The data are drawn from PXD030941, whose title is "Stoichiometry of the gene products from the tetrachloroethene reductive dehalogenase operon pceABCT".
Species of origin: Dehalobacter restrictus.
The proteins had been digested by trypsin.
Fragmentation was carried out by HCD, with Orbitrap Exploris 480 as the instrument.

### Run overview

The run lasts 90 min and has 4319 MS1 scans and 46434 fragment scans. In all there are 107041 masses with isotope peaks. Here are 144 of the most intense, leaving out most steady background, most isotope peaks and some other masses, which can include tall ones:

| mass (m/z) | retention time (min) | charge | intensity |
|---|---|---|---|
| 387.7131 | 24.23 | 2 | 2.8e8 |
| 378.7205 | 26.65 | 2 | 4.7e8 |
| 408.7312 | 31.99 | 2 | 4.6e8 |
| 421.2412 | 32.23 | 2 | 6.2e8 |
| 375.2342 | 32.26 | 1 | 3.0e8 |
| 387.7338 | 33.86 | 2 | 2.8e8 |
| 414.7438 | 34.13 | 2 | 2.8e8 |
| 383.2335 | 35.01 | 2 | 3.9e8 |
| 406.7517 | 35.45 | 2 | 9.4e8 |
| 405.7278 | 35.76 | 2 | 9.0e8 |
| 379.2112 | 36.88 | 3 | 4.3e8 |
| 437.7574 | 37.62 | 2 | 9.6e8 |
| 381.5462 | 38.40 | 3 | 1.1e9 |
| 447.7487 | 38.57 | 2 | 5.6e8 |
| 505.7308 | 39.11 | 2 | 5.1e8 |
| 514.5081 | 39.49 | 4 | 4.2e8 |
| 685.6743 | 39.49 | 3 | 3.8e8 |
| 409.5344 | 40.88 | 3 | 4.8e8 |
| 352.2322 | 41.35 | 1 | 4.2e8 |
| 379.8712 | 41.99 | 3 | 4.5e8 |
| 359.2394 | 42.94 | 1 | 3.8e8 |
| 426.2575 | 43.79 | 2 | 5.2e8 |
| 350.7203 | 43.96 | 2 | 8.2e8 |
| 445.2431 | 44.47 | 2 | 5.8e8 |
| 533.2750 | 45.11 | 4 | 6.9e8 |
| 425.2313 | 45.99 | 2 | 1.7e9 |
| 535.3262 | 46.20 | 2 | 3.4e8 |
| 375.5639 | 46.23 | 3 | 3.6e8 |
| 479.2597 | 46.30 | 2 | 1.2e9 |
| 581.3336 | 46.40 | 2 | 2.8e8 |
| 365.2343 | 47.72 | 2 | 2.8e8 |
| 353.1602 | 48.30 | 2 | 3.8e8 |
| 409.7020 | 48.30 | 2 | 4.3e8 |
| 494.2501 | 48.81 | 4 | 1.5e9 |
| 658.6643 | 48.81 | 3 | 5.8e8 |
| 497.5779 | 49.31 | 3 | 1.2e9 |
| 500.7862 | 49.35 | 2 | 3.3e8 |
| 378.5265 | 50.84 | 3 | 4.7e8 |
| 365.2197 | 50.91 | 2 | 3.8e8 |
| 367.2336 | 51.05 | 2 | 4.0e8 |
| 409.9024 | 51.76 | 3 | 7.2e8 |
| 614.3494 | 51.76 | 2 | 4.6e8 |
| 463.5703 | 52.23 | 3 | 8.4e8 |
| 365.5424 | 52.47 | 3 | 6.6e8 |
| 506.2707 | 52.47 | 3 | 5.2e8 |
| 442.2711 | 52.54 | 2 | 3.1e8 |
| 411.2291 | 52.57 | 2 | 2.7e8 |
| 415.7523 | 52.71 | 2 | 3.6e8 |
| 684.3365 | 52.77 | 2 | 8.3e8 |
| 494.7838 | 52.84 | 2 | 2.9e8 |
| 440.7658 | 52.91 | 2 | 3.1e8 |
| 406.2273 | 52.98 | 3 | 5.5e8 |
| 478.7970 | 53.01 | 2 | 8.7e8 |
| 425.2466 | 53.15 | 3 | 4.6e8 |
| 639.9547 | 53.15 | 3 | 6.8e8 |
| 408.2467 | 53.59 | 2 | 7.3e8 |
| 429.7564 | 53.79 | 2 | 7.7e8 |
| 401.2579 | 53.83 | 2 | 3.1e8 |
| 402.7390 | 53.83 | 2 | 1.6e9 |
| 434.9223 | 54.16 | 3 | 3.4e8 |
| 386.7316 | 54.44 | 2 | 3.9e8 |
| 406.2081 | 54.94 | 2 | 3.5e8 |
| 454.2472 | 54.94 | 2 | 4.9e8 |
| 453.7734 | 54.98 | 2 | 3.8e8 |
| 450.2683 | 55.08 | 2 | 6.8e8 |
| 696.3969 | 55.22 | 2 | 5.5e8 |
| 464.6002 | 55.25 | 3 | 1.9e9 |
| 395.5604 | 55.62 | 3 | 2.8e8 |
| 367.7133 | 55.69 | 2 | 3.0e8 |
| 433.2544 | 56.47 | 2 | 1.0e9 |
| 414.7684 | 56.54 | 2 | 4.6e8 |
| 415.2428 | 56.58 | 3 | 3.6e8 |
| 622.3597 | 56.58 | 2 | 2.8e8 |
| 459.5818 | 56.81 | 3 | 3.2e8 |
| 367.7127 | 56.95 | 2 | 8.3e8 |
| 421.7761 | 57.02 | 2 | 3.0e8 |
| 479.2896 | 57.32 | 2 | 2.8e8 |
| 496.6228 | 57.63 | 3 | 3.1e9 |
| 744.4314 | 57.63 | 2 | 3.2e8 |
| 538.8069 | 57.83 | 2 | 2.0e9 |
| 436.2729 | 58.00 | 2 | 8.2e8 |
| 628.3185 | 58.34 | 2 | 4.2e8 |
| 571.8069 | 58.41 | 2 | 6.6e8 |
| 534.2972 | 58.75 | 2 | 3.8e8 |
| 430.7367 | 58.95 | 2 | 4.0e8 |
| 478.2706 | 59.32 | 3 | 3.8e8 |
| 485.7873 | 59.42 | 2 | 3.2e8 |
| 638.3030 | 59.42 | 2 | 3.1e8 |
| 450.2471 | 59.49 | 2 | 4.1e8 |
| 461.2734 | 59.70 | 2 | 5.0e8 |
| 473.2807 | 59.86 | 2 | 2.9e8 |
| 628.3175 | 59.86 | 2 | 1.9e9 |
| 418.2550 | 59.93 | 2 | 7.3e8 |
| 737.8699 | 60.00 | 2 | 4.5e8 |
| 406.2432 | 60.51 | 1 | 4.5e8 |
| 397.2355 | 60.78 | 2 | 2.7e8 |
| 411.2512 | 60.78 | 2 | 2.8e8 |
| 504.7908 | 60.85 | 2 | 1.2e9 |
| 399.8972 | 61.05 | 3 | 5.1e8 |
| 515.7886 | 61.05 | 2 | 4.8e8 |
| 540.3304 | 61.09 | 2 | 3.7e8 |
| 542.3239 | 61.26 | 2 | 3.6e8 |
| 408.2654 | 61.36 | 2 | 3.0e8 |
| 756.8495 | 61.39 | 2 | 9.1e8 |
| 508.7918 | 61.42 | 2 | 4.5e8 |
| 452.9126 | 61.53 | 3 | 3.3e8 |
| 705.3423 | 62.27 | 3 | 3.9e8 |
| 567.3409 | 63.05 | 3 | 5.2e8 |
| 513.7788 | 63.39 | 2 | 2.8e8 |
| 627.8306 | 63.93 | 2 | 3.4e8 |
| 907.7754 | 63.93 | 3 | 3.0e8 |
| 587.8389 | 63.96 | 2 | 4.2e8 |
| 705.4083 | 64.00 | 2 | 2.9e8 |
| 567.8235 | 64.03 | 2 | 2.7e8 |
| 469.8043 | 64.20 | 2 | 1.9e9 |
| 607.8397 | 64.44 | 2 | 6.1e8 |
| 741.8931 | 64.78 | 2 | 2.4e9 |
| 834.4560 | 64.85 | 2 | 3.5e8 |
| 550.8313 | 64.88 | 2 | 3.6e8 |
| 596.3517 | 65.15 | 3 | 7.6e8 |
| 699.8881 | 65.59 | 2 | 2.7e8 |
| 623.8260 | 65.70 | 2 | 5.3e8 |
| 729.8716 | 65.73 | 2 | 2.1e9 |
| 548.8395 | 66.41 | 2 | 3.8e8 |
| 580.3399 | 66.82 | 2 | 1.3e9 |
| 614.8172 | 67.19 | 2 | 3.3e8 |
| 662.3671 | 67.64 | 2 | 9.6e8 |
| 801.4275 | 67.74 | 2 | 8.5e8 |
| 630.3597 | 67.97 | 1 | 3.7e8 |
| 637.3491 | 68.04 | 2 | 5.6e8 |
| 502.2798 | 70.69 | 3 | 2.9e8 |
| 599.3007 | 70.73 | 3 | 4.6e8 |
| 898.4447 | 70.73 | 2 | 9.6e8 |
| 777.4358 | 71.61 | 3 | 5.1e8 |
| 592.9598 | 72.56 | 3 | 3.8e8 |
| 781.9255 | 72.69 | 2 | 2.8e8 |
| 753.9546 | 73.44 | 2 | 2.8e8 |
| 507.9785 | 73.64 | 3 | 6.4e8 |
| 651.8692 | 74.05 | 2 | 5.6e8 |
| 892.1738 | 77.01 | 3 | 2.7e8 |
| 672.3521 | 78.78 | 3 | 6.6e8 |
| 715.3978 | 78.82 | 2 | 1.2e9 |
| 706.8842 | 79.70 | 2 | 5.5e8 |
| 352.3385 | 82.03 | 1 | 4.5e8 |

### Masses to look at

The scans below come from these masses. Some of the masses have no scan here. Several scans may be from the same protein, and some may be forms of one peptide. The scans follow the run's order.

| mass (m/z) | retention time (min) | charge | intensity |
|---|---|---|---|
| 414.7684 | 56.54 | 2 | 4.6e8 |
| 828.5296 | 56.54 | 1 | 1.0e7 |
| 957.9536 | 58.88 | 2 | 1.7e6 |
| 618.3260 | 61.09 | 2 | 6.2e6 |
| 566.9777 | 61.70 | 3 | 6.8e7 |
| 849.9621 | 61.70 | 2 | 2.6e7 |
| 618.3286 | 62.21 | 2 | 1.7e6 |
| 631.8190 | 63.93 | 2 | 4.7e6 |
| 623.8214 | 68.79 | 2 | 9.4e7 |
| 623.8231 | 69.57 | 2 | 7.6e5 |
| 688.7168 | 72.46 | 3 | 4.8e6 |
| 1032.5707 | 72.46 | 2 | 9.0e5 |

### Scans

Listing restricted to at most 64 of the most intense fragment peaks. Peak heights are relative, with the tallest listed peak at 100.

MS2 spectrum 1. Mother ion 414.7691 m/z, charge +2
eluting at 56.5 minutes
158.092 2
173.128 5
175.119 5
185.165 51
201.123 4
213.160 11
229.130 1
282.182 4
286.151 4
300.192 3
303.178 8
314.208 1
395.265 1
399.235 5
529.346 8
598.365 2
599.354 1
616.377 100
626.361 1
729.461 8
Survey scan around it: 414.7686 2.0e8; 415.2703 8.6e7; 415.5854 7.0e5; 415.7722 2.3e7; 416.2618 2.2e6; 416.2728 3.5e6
Candidate sequences:
1. VISILGAR (prob. 90%)
Protein: Sulfide/dihydroorotate dehydrogenase-like FAD/NAD-binding protein (GQ588_06905, A0A857DI46)
Marked peaks: 175.119 is y1 +R | 303.178 is y3 +GA | 529.346 is y5 +IL | 616.377 is y6 +S | 729.461 is y7 +I | 213.160 is b2 +VI | 300.192 is b3 +S | 158.092 is y1-17 | 229.130 is y2-17 | 286.151 is y3-17 | 399.235 is y4-17 | 598.365 is y6-18 | 599.354 is y6-17 | 282.182 is b3-18 | 395.265 is b4-18 | 185.165 is a2 | 173.128 is int IS-28 | 201.123 is int IS | 314.208 is int ISI

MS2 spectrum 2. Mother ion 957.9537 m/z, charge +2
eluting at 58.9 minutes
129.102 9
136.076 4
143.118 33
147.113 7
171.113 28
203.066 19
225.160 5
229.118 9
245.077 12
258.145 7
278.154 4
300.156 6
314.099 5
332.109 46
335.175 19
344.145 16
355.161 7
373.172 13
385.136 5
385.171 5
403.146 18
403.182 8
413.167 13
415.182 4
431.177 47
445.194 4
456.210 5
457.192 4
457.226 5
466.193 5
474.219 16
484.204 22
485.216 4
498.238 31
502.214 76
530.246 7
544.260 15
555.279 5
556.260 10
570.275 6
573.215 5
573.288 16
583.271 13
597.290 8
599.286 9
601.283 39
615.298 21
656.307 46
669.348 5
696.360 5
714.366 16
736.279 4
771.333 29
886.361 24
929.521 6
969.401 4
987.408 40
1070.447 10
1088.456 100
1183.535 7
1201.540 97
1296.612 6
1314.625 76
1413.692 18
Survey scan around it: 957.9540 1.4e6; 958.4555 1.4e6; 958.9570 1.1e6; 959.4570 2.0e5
Candidate sequences:
1. AVSDEVIITTDDGTYGMK (prob. 99%)
Protein: Sulfide/dihydroorotate dehydrogenase-like FAD/NAD-binding protein (GQ588_06905, A0A857DI46)
Marked peaks: 147.113 is y1 +K | 278.154 is y2 +M | 335.175 is y3 +G | 498.238 is y4 +Y | 599.286 is y5 +T | 656.307 is y6 +G | 771.333 is y7 +D | 886.361 is y8 +D | 987.408 is y9 +T | 1088.456 is y10 +T | 1201.540 is y11 +I | 1314.625 is y12 +I | 1413.692 is y13 +V | 171.113 is b2 +AV | 258.145 is b3 +S | 373.172 is b4 +D | 502.214 is b5 +E | 601.283 is b6 +V | 714.366 is b7 +I | 129.102 is y1-18 | 969.401 is y9-18 | 1070.447 is y10-18 | 1183.535 is y11-18 | 1296.612 is y12-18 | 355.161 is b4-18 | 484.204 is b5-18 | 583.271 is b6-18 | 696.360 is b7-18 | 143.118 is a2 | 474.219 is a5 | 573.288 is a6 | 203.066 is int SD | 229.118 is int EV | 245.077 is int DE | 314.099 is int SDE-18 | 332.109 is int SDE | 344.145 is int DEV | 431.177 is int VSDE | 457.226 is int DEVI | 136.076 is imm(Y)

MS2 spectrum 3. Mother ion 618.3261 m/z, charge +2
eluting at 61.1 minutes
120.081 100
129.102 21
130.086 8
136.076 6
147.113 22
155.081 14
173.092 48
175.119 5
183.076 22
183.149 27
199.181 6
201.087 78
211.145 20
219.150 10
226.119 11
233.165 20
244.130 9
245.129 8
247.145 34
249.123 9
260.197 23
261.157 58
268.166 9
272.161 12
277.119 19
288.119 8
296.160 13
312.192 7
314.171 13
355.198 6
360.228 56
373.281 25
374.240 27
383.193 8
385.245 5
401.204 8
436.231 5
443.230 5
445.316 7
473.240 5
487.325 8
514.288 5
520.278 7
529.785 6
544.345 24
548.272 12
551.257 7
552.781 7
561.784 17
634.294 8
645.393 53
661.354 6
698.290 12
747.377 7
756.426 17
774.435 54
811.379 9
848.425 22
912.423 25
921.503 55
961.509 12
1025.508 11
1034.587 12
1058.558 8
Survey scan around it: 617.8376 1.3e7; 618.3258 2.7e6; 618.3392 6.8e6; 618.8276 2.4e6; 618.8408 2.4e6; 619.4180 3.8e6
Candidate sequences:
1. IPLTIM[+15.9949]DFNR (prob. 99%)
Protein: Sulfide/dihydroorotate dehydrogenase-like FAD/NAD-binding protein (GQ588_06905, A0A857DI46)
Marked peaks: 175.119 is y1 +R | 436.231 is y3 +FN | 551.257 is y4 +D | 698.290 is y5 +M[+15.9949] | 811.379 is y6 +I | 912.423 is y7 +T | 1025.508 is y8 +L | 561.784 is y9^2 +P | 211.145 is b2 +IP | 634.294 is y5-64 | 747.377 is y6-64 | 848.425 is y7-64 | 961.509 is y8-64 | 1058.558 is y9-64 | 529.785 is y9-64^2 | 552.781 is y9-18^2 | 183.149 is a2 | 312.192 is int PLT | 120.081 is imm(F)

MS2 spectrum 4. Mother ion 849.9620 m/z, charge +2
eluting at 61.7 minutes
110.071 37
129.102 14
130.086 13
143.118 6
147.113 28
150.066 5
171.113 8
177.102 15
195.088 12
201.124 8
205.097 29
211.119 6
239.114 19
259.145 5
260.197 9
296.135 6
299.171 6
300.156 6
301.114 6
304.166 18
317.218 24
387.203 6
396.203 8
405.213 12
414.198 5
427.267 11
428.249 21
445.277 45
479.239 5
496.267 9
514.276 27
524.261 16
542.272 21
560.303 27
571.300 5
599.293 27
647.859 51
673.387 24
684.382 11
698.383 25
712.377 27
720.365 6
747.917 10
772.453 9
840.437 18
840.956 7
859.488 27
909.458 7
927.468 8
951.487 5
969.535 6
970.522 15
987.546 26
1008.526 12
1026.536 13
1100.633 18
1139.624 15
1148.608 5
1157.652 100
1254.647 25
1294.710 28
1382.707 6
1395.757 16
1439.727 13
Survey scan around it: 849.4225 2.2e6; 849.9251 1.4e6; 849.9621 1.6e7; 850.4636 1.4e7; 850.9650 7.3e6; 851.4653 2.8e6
Candidate sequences:
1. GFVTHGIQSVLDQGIK (prob. 99%)
Protein: Sulfide/dihydroorotate dehydrogenase-like FAD/NAD-binding protein (GQ588_06905, A0A857DI46)
Marked peaks: 147.113 is y1 +K | 260.197 is y2 +I | 317.218 is y3 +G | 445.277 is y4 +Q | 560.303 is y5 +D | 673.387 is y6 +L | 772.453 is y7 +V | 859.488 is y8 +S | 987.546 is y9 +Q | 1100.633 is y10 +I | 1157.652 is y11 +G | 1294.710 is y12 +H | 647.859 is y12^2 | 1395.757 is y13 +T | 698.383 is y13^2 | 747.917 is y14^2 +V | 205.097 is b2 +GF | 304.166 is b3 +V | 405.213 is b4 +T | 542.272 is b5 +H | 599.293 is b6 +G | 712.377 is b7 +I | 840.437 is b8 +Q | 927.468 is b9 +S | 1026.536 is b10 +V | 1139.624 is b11 +L | 1254.647 is b12 +D | 1382.707 is b13 +Q | 1439.727 is b14 +G | 720.365 is b14^2 | 129.102 is y1-18 | 130.086 is y1-17 | 427.267 is y4-18 | 428.249 is y4-17 | 969.535 is y9-18 | 970.522 is y9-17 | 387.203 is b4-18 | 524.261 is b5-18 | 909.458 is b9-18 | 1008.526 is b10-18 | 177.102 is a2 | 514.276 is a5 | 571.300 is a6 | 684.382 is a7 | 840.956 is prec-18^2 | 143.118 is int GI-28 | 171.113 is int GI | 195.088 is int HG | 201.124 is int VT | 211.119 is int TH-28 | 239.114 is int TH | 296.135 is int THG | 299.171 is int GIQ | 301.114 is int DQG | 414.198 is int LDQG | 110.071 is imm(H)

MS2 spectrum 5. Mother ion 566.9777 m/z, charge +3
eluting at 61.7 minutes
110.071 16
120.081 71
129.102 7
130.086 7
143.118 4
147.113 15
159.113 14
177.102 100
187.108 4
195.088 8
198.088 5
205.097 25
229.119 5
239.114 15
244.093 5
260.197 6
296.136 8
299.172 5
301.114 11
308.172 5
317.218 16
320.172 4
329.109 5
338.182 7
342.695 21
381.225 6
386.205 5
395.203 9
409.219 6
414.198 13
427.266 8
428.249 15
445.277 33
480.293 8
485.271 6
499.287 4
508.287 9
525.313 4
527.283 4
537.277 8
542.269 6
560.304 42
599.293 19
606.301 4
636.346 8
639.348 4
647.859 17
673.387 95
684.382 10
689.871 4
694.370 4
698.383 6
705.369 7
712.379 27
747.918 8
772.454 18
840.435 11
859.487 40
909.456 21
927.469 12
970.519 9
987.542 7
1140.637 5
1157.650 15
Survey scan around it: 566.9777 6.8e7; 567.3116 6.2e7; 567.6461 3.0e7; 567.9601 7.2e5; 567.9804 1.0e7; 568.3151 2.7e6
The same neutral mass as scan 4, in a different charge state and at about the same time. The peaks in common include that scan's y6, y7, y8, y9, y11, y12^2, y13^2 and y14^2.
Candidate sequences:
1. GFVTHGIQSVLDQGIK (prob. 99%)
Protein: Sulfide/dihydroorotate dehydrogenase-like FAD/NAD-binding protein (GQ588_06905, A0A857DI46)
Marked peaks: 147.113 is y1 +K | 260.197 is y2 +I | 317.218 is y3 +G | 159.113 is y3^2 | 445.277 is y4 +Q | 560.304 is y5 +D | 673.387 is y6 +L | 772.454 is y7 +V | 859.487 is y8 +S | 987.542 is y9 +Q | 1157.650 is y11 +GI | 647.859 is y12^2 +H | 698.383 is y13^2 +T | 747.918 is y14^2 +V | 205.097 is b2 +GF | 542.269 is b5 +VTH | 599.293 is b6 +G | 712.379 is b7 +I | 840.435 is b8 +Q | 927.469 is b9 +S | 129.102 is y1-18 | 130.086 is y1-17 | 427.266 is y4-18 | 428.249 is y4-17 | 970.519 is y9-17 | 485.271 is y9-18^2 | 639.348 is y12-17^2 | 689.871 is y13-17^2 | 694.370 is b7-18 | 909.456 is b9-18 | 177.102 is a2 | 684.382 is a7 | 187.108 is int SV | 195.088 is int HG | 229.119 is int LD | 239.114 is int TH | 244.093 is int DQ | 296.136 is int THG | 299.172 is int GIQ | 301.114 is int DQG | 308.172 is int HGI | 320.172 is int VTH-18 | 338.182 is int VTH | 386.205 is int GIQS | 395.203 is int VTHG | 409.219 is int THGI | 414.198 is int LDQG | 110.071 is imm(H) | 120.081 is imm(F)

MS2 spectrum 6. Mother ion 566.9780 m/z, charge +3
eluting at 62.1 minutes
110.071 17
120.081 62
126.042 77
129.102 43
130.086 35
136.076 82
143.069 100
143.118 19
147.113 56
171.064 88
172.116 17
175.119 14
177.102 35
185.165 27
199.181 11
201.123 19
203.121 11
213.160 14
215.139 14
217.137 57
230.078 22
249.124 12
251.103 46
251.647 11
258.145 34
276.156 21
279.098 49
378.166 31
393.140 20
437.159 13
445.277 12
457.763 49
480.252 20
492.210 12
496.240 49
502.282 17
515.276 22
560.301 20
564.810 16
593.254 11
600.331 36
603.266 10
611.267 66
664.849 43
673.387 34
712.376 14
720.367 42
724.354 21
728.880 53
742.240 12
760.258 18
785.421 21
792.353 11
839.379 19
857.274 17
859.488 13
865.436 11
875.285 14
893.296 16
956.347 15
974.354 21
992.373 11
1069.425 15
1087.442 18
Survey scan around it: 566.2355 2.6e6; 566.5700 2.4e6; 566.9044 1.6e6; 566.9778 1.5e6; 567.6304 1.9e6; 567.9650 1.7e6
The same precursor as scan 5 and at about the same time. The peaks in common include scan 5's b7, y1, y4, y5, y6 and y8.
Candidate sequences:
1. GFVTHGIQSVLDQGIK (prob. 90%)
Protein: Sulfide/dihydroorotate dehydrogenase-like FAD/NAD-binding protein (GQ588_06905, A0A857DI46)
Marked peaks: 147.113 is y1 +K | 445.277 is y4 +QGI | 560.301 is y5 +D | 673.387 is y6 +L | 859.488 is y8 +SV | 712.376 is b7 | 720.367 is b14^2 | 129.102 is y1-18 | 130.086 is y1-17 | 177.102 is a2 | 110.071 is imm(H) | 120.081 is imm(F)

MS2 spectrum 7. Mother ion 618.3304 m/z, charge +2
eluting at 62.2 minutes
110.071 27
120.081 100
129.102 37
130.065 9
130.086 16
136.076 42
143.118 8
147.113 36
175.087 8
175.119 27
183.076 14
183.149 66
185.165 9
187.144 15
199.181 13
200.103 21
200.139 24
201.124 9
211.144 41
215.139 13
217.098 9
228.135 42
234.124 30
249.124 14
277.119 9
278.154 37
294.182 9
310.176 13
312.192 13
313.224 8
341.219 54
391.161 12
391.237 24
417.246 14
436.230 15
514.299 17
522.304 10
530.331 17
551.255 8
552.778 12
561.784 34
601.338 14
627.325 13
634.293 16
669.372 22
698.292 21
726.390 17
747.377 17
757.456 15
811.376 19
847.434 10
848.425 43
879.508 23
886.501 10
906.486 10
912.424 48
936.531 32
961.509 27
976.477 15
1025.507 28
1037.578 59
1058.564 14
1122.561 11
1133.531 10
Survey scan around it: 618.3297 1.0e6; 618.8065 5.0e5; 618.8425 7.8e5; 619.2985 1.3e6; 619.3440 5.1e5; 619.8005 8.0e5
Same precursor as scan 3. The peaks in common include that scan's y1, y3, y4, y5, y6, y7, y8 and y9^2.
Candidate sequences:
1. IPLTIM[+15.9949]DFNR (prob. 90%)
Protein: Sulfide/dihydroorotate dehydrogenase-like FAD/NAD-binding protein (GQ588_06905, A0A857DI46)
Marked peaks: 175.119 is y1 +R | 436.230 is y3 +FN | 551.255 is y4 +D | 698.292 is y5 +M[+15.9949] | 811.376 is y6 +I | 912.424 is y7 +T | 1025.507 is y8 +L | 1122.561 is y9 +P | 561.784 is y9^2 | 211.144 is b2 +IP | 634.293 is y5-64 | 747.377 is y6-64 | 848.425 is y7-64 | 961.509 is y8-64 | 1058.564 is y9-64 | 552.778 is y9-18^2 | 183.149 is a2 | 294.182 is int PLT-18 | 312.192 is int PLT | 120.081 is imm(F)
Probably mixed in: AQTGPIFLAYR [z=2] - 200.103 is b2 | 522.304 is y4 | 669.372 is y5 | 879.508 is y7 | 936.531 is y8 | 1037.578 is y9

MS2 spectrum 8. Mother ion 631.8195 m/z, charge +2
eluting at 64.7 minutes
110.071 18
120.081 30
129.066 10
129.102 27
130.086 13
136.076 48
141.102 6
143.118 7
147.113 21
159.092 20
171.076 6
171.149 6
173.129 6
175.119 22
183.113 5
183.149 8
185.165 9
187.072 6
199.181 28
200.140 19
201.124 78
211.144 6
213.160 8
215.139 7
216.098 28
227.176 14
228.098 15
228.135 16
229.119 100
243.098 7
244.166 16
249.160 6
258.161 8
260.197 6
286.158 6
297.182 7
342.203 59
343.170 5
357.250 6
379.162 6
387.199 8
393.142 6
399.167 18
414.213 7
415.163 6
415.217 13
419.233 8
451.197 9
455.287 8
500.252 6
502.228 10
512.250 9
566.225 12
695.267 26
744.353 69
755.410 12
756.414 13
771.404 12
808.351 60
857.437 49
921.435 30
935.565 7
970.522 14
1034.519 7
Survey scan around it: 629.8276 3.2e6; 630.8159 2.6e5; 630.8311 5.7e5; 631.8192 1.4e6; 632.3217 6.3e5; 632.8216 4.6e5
Candidate sequences:
1. DLLILEDEM[+15.9949]R (prob. 99%)
Protein: Sulfide/dihydroorotate dehydrogenase-like FAD/NAD-binding protein (GQ588_06905, A0A857DI46)
Marked peaks: 175.119 is y1 +R | 451.197 is y3 +EM[+15.9949] | 566.225 is y4 +D | 695.267 is y5 +E | 808.351 is y6 +L | 921.435 is y7 +I | 1034.519 is y8 +L | 229.119 is b2 +DL | 342.203 is b3 +L | 455.287 is b4 +I | 387.199 is y3-64 | 502.228 is y4-64 | 744.353 is y6-64 | 857.437 is y7-64 | 970.522 is y8-64 | 201.124 is a2

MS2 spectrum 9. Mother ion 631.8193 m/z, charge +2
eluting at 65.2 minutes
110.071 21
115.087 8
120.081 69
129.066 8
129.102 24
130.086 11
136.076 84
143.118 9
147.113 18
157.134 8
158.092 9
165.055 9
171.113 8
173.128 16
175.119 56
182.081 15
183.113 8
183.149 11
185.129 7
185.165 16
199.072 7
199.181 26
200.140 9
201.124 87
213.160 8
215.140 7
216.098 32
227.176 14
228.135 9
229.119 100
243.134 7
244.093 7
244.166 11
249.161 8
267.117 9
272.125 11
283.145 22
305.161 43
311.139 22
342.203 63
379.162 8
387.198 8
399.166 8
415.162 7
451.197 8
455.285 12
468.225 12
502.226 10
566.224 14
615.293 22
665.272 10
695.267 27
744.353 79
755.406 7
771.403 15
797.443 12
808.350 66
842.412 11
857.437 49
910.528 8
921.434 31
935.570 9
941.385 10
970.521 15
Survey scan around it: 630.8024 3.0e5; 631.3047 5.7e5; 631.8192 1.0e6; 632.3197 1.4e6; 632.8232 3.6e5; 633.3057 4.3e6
The same precursor as scan 8. Recurring here: that scan's b3, b4, y1, y3, y4, y5, y6 and y7.
Candidate sequences:
1. DLLILEDEM[+15.9949]R (prob. 99%)
Protein: Sulfide/dihydroorotate dehydrogenase-like FAD/NAD-binding protein (GQ588_06905, A0A857DI46)
Marked peaks: 175.119 is y1 +R | 451.197 is y3 +EM[+15.9949] | 566.224 is y4 +D | 695.267 is y5 +E | 808.350 is y6 +L | 921.434 is y7 +I | 229.119 is b2 +DL | 342.203 is b3 +L | 455.285 is b4 +I | 158.092 is y1-17 | 387.198 is y3-64 | 502.226 is y4-64 | 744.353 is y6-64 | 857.437 is y7-64 | 970.521 is y8-64 | 201.124 is a2

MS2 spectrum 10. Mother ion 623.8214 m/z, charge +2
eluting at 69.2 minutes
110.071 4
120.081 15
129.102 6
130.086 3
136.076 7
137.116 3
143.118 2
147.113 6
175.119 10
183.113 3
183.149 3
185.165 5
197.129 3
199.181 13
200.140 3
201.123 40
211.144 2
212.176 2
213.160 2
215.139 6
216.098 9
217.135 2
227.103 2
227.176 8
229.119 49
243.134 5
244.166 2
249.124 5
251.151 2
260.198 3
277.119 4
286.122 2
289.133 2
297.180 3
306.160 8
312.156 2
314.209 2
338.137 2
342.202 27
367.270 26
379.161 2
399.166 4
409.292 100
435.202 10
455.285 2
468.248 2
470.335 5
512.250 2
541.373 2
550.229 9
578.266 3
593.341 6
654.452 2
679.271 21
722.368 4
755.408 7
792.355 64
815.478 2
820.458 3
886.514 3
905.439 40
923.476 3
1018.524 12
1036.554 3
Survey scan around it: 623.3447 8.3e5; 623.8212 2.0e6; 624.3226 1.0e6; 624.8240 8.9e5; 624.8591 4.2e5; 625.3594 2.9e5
Relative to scan 9, this peptide measures about 16.00 Da lighter. The peaks in common include that scan's b2, b3, b4 and y1. Moved by the same mass: that scan's y3 to 435.202, y4 to 550.229, y5 to 679.271, y6 to 792.355, y7 to 905.439.
Candidate sequences:
1. DLLILEDEMR (prob. 99%)
Protein: Sulfide/dihydroorotate dehydrogenase-like FAD/NAD-binding protein (GQ588_06905, A0A857DI46)
Marked peaks: 175.119 is y1 +R | 306.160 is y2 +M | 435.202 is y3 +E | 550.229 is y4 +D | 679.271 is y5 +E | 792.355 is y6 +L | 905.439 is y7 +I | 1018.524 is y8 +L | 229.119 is b2 +DL | 342.202 is b3 +L | 455.285 is b4 +I | 289.133 is y2-17 | 923.476 is b8-18 | 201.123 is a2 | 314.209 is a3 | 199.181 is int LL-28 | 215.139 is int LE-28 | 227.176 is int LL | 243.134 is int LE

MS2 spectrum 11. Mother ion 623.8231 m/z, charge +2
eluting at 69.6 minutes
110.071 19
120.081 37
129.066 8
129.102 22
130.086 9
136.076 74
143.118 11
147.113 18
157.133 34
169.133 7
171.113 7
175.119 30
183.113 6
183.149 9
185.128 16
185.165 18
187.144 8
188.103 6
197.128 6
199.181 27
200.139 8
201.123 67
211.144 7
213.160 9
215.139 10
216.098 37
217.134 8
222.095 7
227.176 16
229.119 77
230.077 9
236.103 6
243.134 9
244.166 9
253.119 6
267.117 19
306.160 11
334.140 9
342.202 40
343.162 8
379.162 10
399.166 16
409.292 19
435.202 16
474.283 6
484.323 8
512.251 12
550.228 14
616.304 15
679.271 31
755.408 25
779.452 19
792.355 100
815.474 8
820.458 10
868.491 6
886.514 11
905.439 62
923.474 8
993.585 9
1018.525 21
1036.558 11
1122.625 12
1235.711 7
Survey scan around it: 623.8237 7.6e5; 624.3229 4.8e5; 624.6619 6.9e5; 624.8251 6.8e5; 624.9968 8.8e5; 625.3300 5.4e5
The same precursor as scan 10 and at about the same time. Recurring here: that scan's y1, y2, y3, y4, y5, y6, y7 and y8.
Candidate sequences:
1. DLLILEDEMR (prob. 99%)
Protein: Sulfide/dihydroorotate dehydrogenase-like FAD/NAD-binding protein (GQ588_06905, A0A857DI46)
Marked peaks: 175.119 is y1 +R | 306.160 is y2 +M | 435.202 is y3 +E | 550.228 is y4 +D | 679.271 is y5 +E | 792.355 is y6 +L | 905.439 is y7 +I | 1018.525 is y8 +L | 229.119 is b2 +DL | 342.202 is b3 +L | 923.474 is b8-18 | 201.123 is a2
Probably mixed in: MYDNILETIGHTPLVR [z=3] - 484.323 is y4 | 779.452 is y7 | 993.585 is y9 | 1122.625 is y10 | 1235.711 is y11

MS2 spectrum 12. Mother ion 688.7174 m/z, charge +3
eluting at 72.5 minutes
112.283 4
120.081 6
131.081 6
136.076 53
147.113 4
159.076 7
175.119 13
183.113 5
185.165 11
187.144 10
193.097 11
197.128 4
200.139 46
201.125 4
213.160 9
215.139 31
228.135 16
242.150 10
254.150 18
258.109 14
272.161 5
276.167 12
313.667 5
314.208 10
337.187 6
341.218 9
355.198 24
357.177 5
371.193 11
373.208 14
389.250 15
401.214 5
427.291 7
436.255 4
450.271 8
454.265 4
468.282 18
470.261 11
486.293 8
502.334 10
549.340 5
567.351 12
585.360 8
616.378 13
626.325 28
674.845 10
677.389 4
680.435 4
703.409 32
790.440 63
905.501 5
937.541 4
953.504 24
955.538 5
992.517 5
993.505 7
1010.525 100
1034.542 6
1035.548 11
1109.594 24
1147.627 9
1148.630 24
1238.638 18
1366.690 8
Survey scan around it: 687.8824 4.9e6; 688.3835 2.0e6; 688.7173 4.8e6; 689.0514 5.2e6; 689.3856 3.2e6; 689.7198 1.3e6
Candidate sequences:
1. GTITIVIQEVGYSSNLITR (prob. 99%)
Protein: Sulfide/dihydroorotate dehydrogenase-like FAD/NAD-binding protein (GQ588_06905, A0A857DI46)
Marked peaks: 175.119 is y1 +R | 276.167 is y2 +T | 389.250 is y3 +I | 502.334 is y4 +L | 616.378 is y5 +N | 703.409 is y6 +S | 790.440 is y7 +S | 953.504 is y8 +Y | 1010.525 is y9 +G | 1109.594 is y10 +V | 1238.638 is y11 +E | 1366.690 is y12 +Q | 159.076 is b2 +GT | 272.161 is b3 +I | 373.208 is b4 +T | 486.293 is b5 +I | 585.360 is b6 +V | 955.538 is b9 +IQE | 992.517 is y9-18 | 993.505 is y9-17 | 674.845 is y12-18^2 | 254.150 is b3-18 | 355.198 is b4-18 | 468.282 is b5-18 | 567.351 is b6-18 | 680.435 is b7-18 | 937.541 is b9-18 | 131.081 is a2 | 185.165 is int IV-28 | 187.144 is int TI-28 | 197.128 is int TI-18 | 200.139 is int NL-28 | 213.160 is int IV | 215.139 is int TI | 228.135 is int NL | 242.150 is int IQ | 258.109 is int QE | 314.208 is int TIV | 341.218 is int VIQ | 357.177 is int QEV | 371.193 is int IQE | 427.291 is int ITIV | 470.261 is int VIQE | 136.076 is imm(Y)

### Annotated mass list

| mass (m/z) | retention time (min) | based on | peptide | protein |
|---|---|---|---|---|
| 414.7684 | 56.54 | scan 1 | VISILGAR | Sulfide/dihydroorotate dehydrogenase-like FAD/NAD-binding protein (A0A857DI46) |
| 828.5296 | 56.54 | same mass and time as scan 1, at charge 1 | VISILGAR | Sulfide/dihydroorotate dehydrogenase-like FAD/NAD-binding protein (A0A857DI46) |
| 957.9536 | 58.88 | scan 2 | AVSDEVIITTDDGTYGMK | Sulfide/dihydroorotate dehydrogenase-like FAD/NAD-binding protein (A0A857DI46) |
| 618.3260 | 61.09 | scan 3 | IPLTIM[+15.9949]DFNR | Sulfide/dihydroorotate dehydrogenase-like FAD/NAD-binding protein (A0A857DI46) |
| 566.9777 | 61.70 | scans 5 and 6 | GFVTHGIQSVLDQGIK | Sulfide/dihydroorotate dehydrogenase-like FAD/NAD-binding protein (A0A857DI46) |
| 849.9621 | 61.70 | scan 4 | GFVTHGIQSVLDQGIK | Sulfide/dihydroorotate dehydrogenase-like FAD/NAD-binding protein (A0A857DI46) |
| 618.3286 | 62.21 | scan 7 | IPLTIM[+15.9949]DFNR | Sulfide/dihydroorotate dehydrogenase-like FAD/NAD-binding protein (A0A857DI46) |
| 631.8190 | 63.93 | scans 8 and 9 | DLLILEDEM[+15.9949]R | Sulfide/dihydroorotate dehydrogenase-like FAD/NAD-binding protein (A0A857DI46) |
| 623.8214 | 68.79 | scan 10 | DLLILEDEMR | Sulfide/dihydroorotate dehydrogenase-like FAD/NAD-binding protein (A0A857DI46) |
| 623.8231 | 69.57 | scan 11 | DLLILEDEMR | Sulfide/dihydroorotate dehydrogenase-like FAD/NAD-binding protein (A0A857DI46) |
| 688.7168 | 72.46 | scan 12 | GTITIVIQEVGYSSNLITR | Sulfide/dihydroorotate dehydrogenase-like FAD/NAD-binding protein (A0A857DI46) |
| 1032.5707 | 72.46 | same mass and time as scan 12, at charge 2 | GTITIVIQEVGYSSNLITR | Sulfide/dihydroorotate dehydrogenase-like FAD/NAD-binding protein (A0A857DI46) |

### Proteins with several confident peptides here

- Scans 1, 2, 3, 4, 5, 6, 7, 8, 9, 10, 11 and 12: 6 peptides of Sulfide/dihydroorotate dehydrogenase-like FAD/NAD-binding protein (GQ588_06905, A0A857DI46). These scans cover residues 45-54, 57-75, 127-134 and 137-180 of its 280 residues.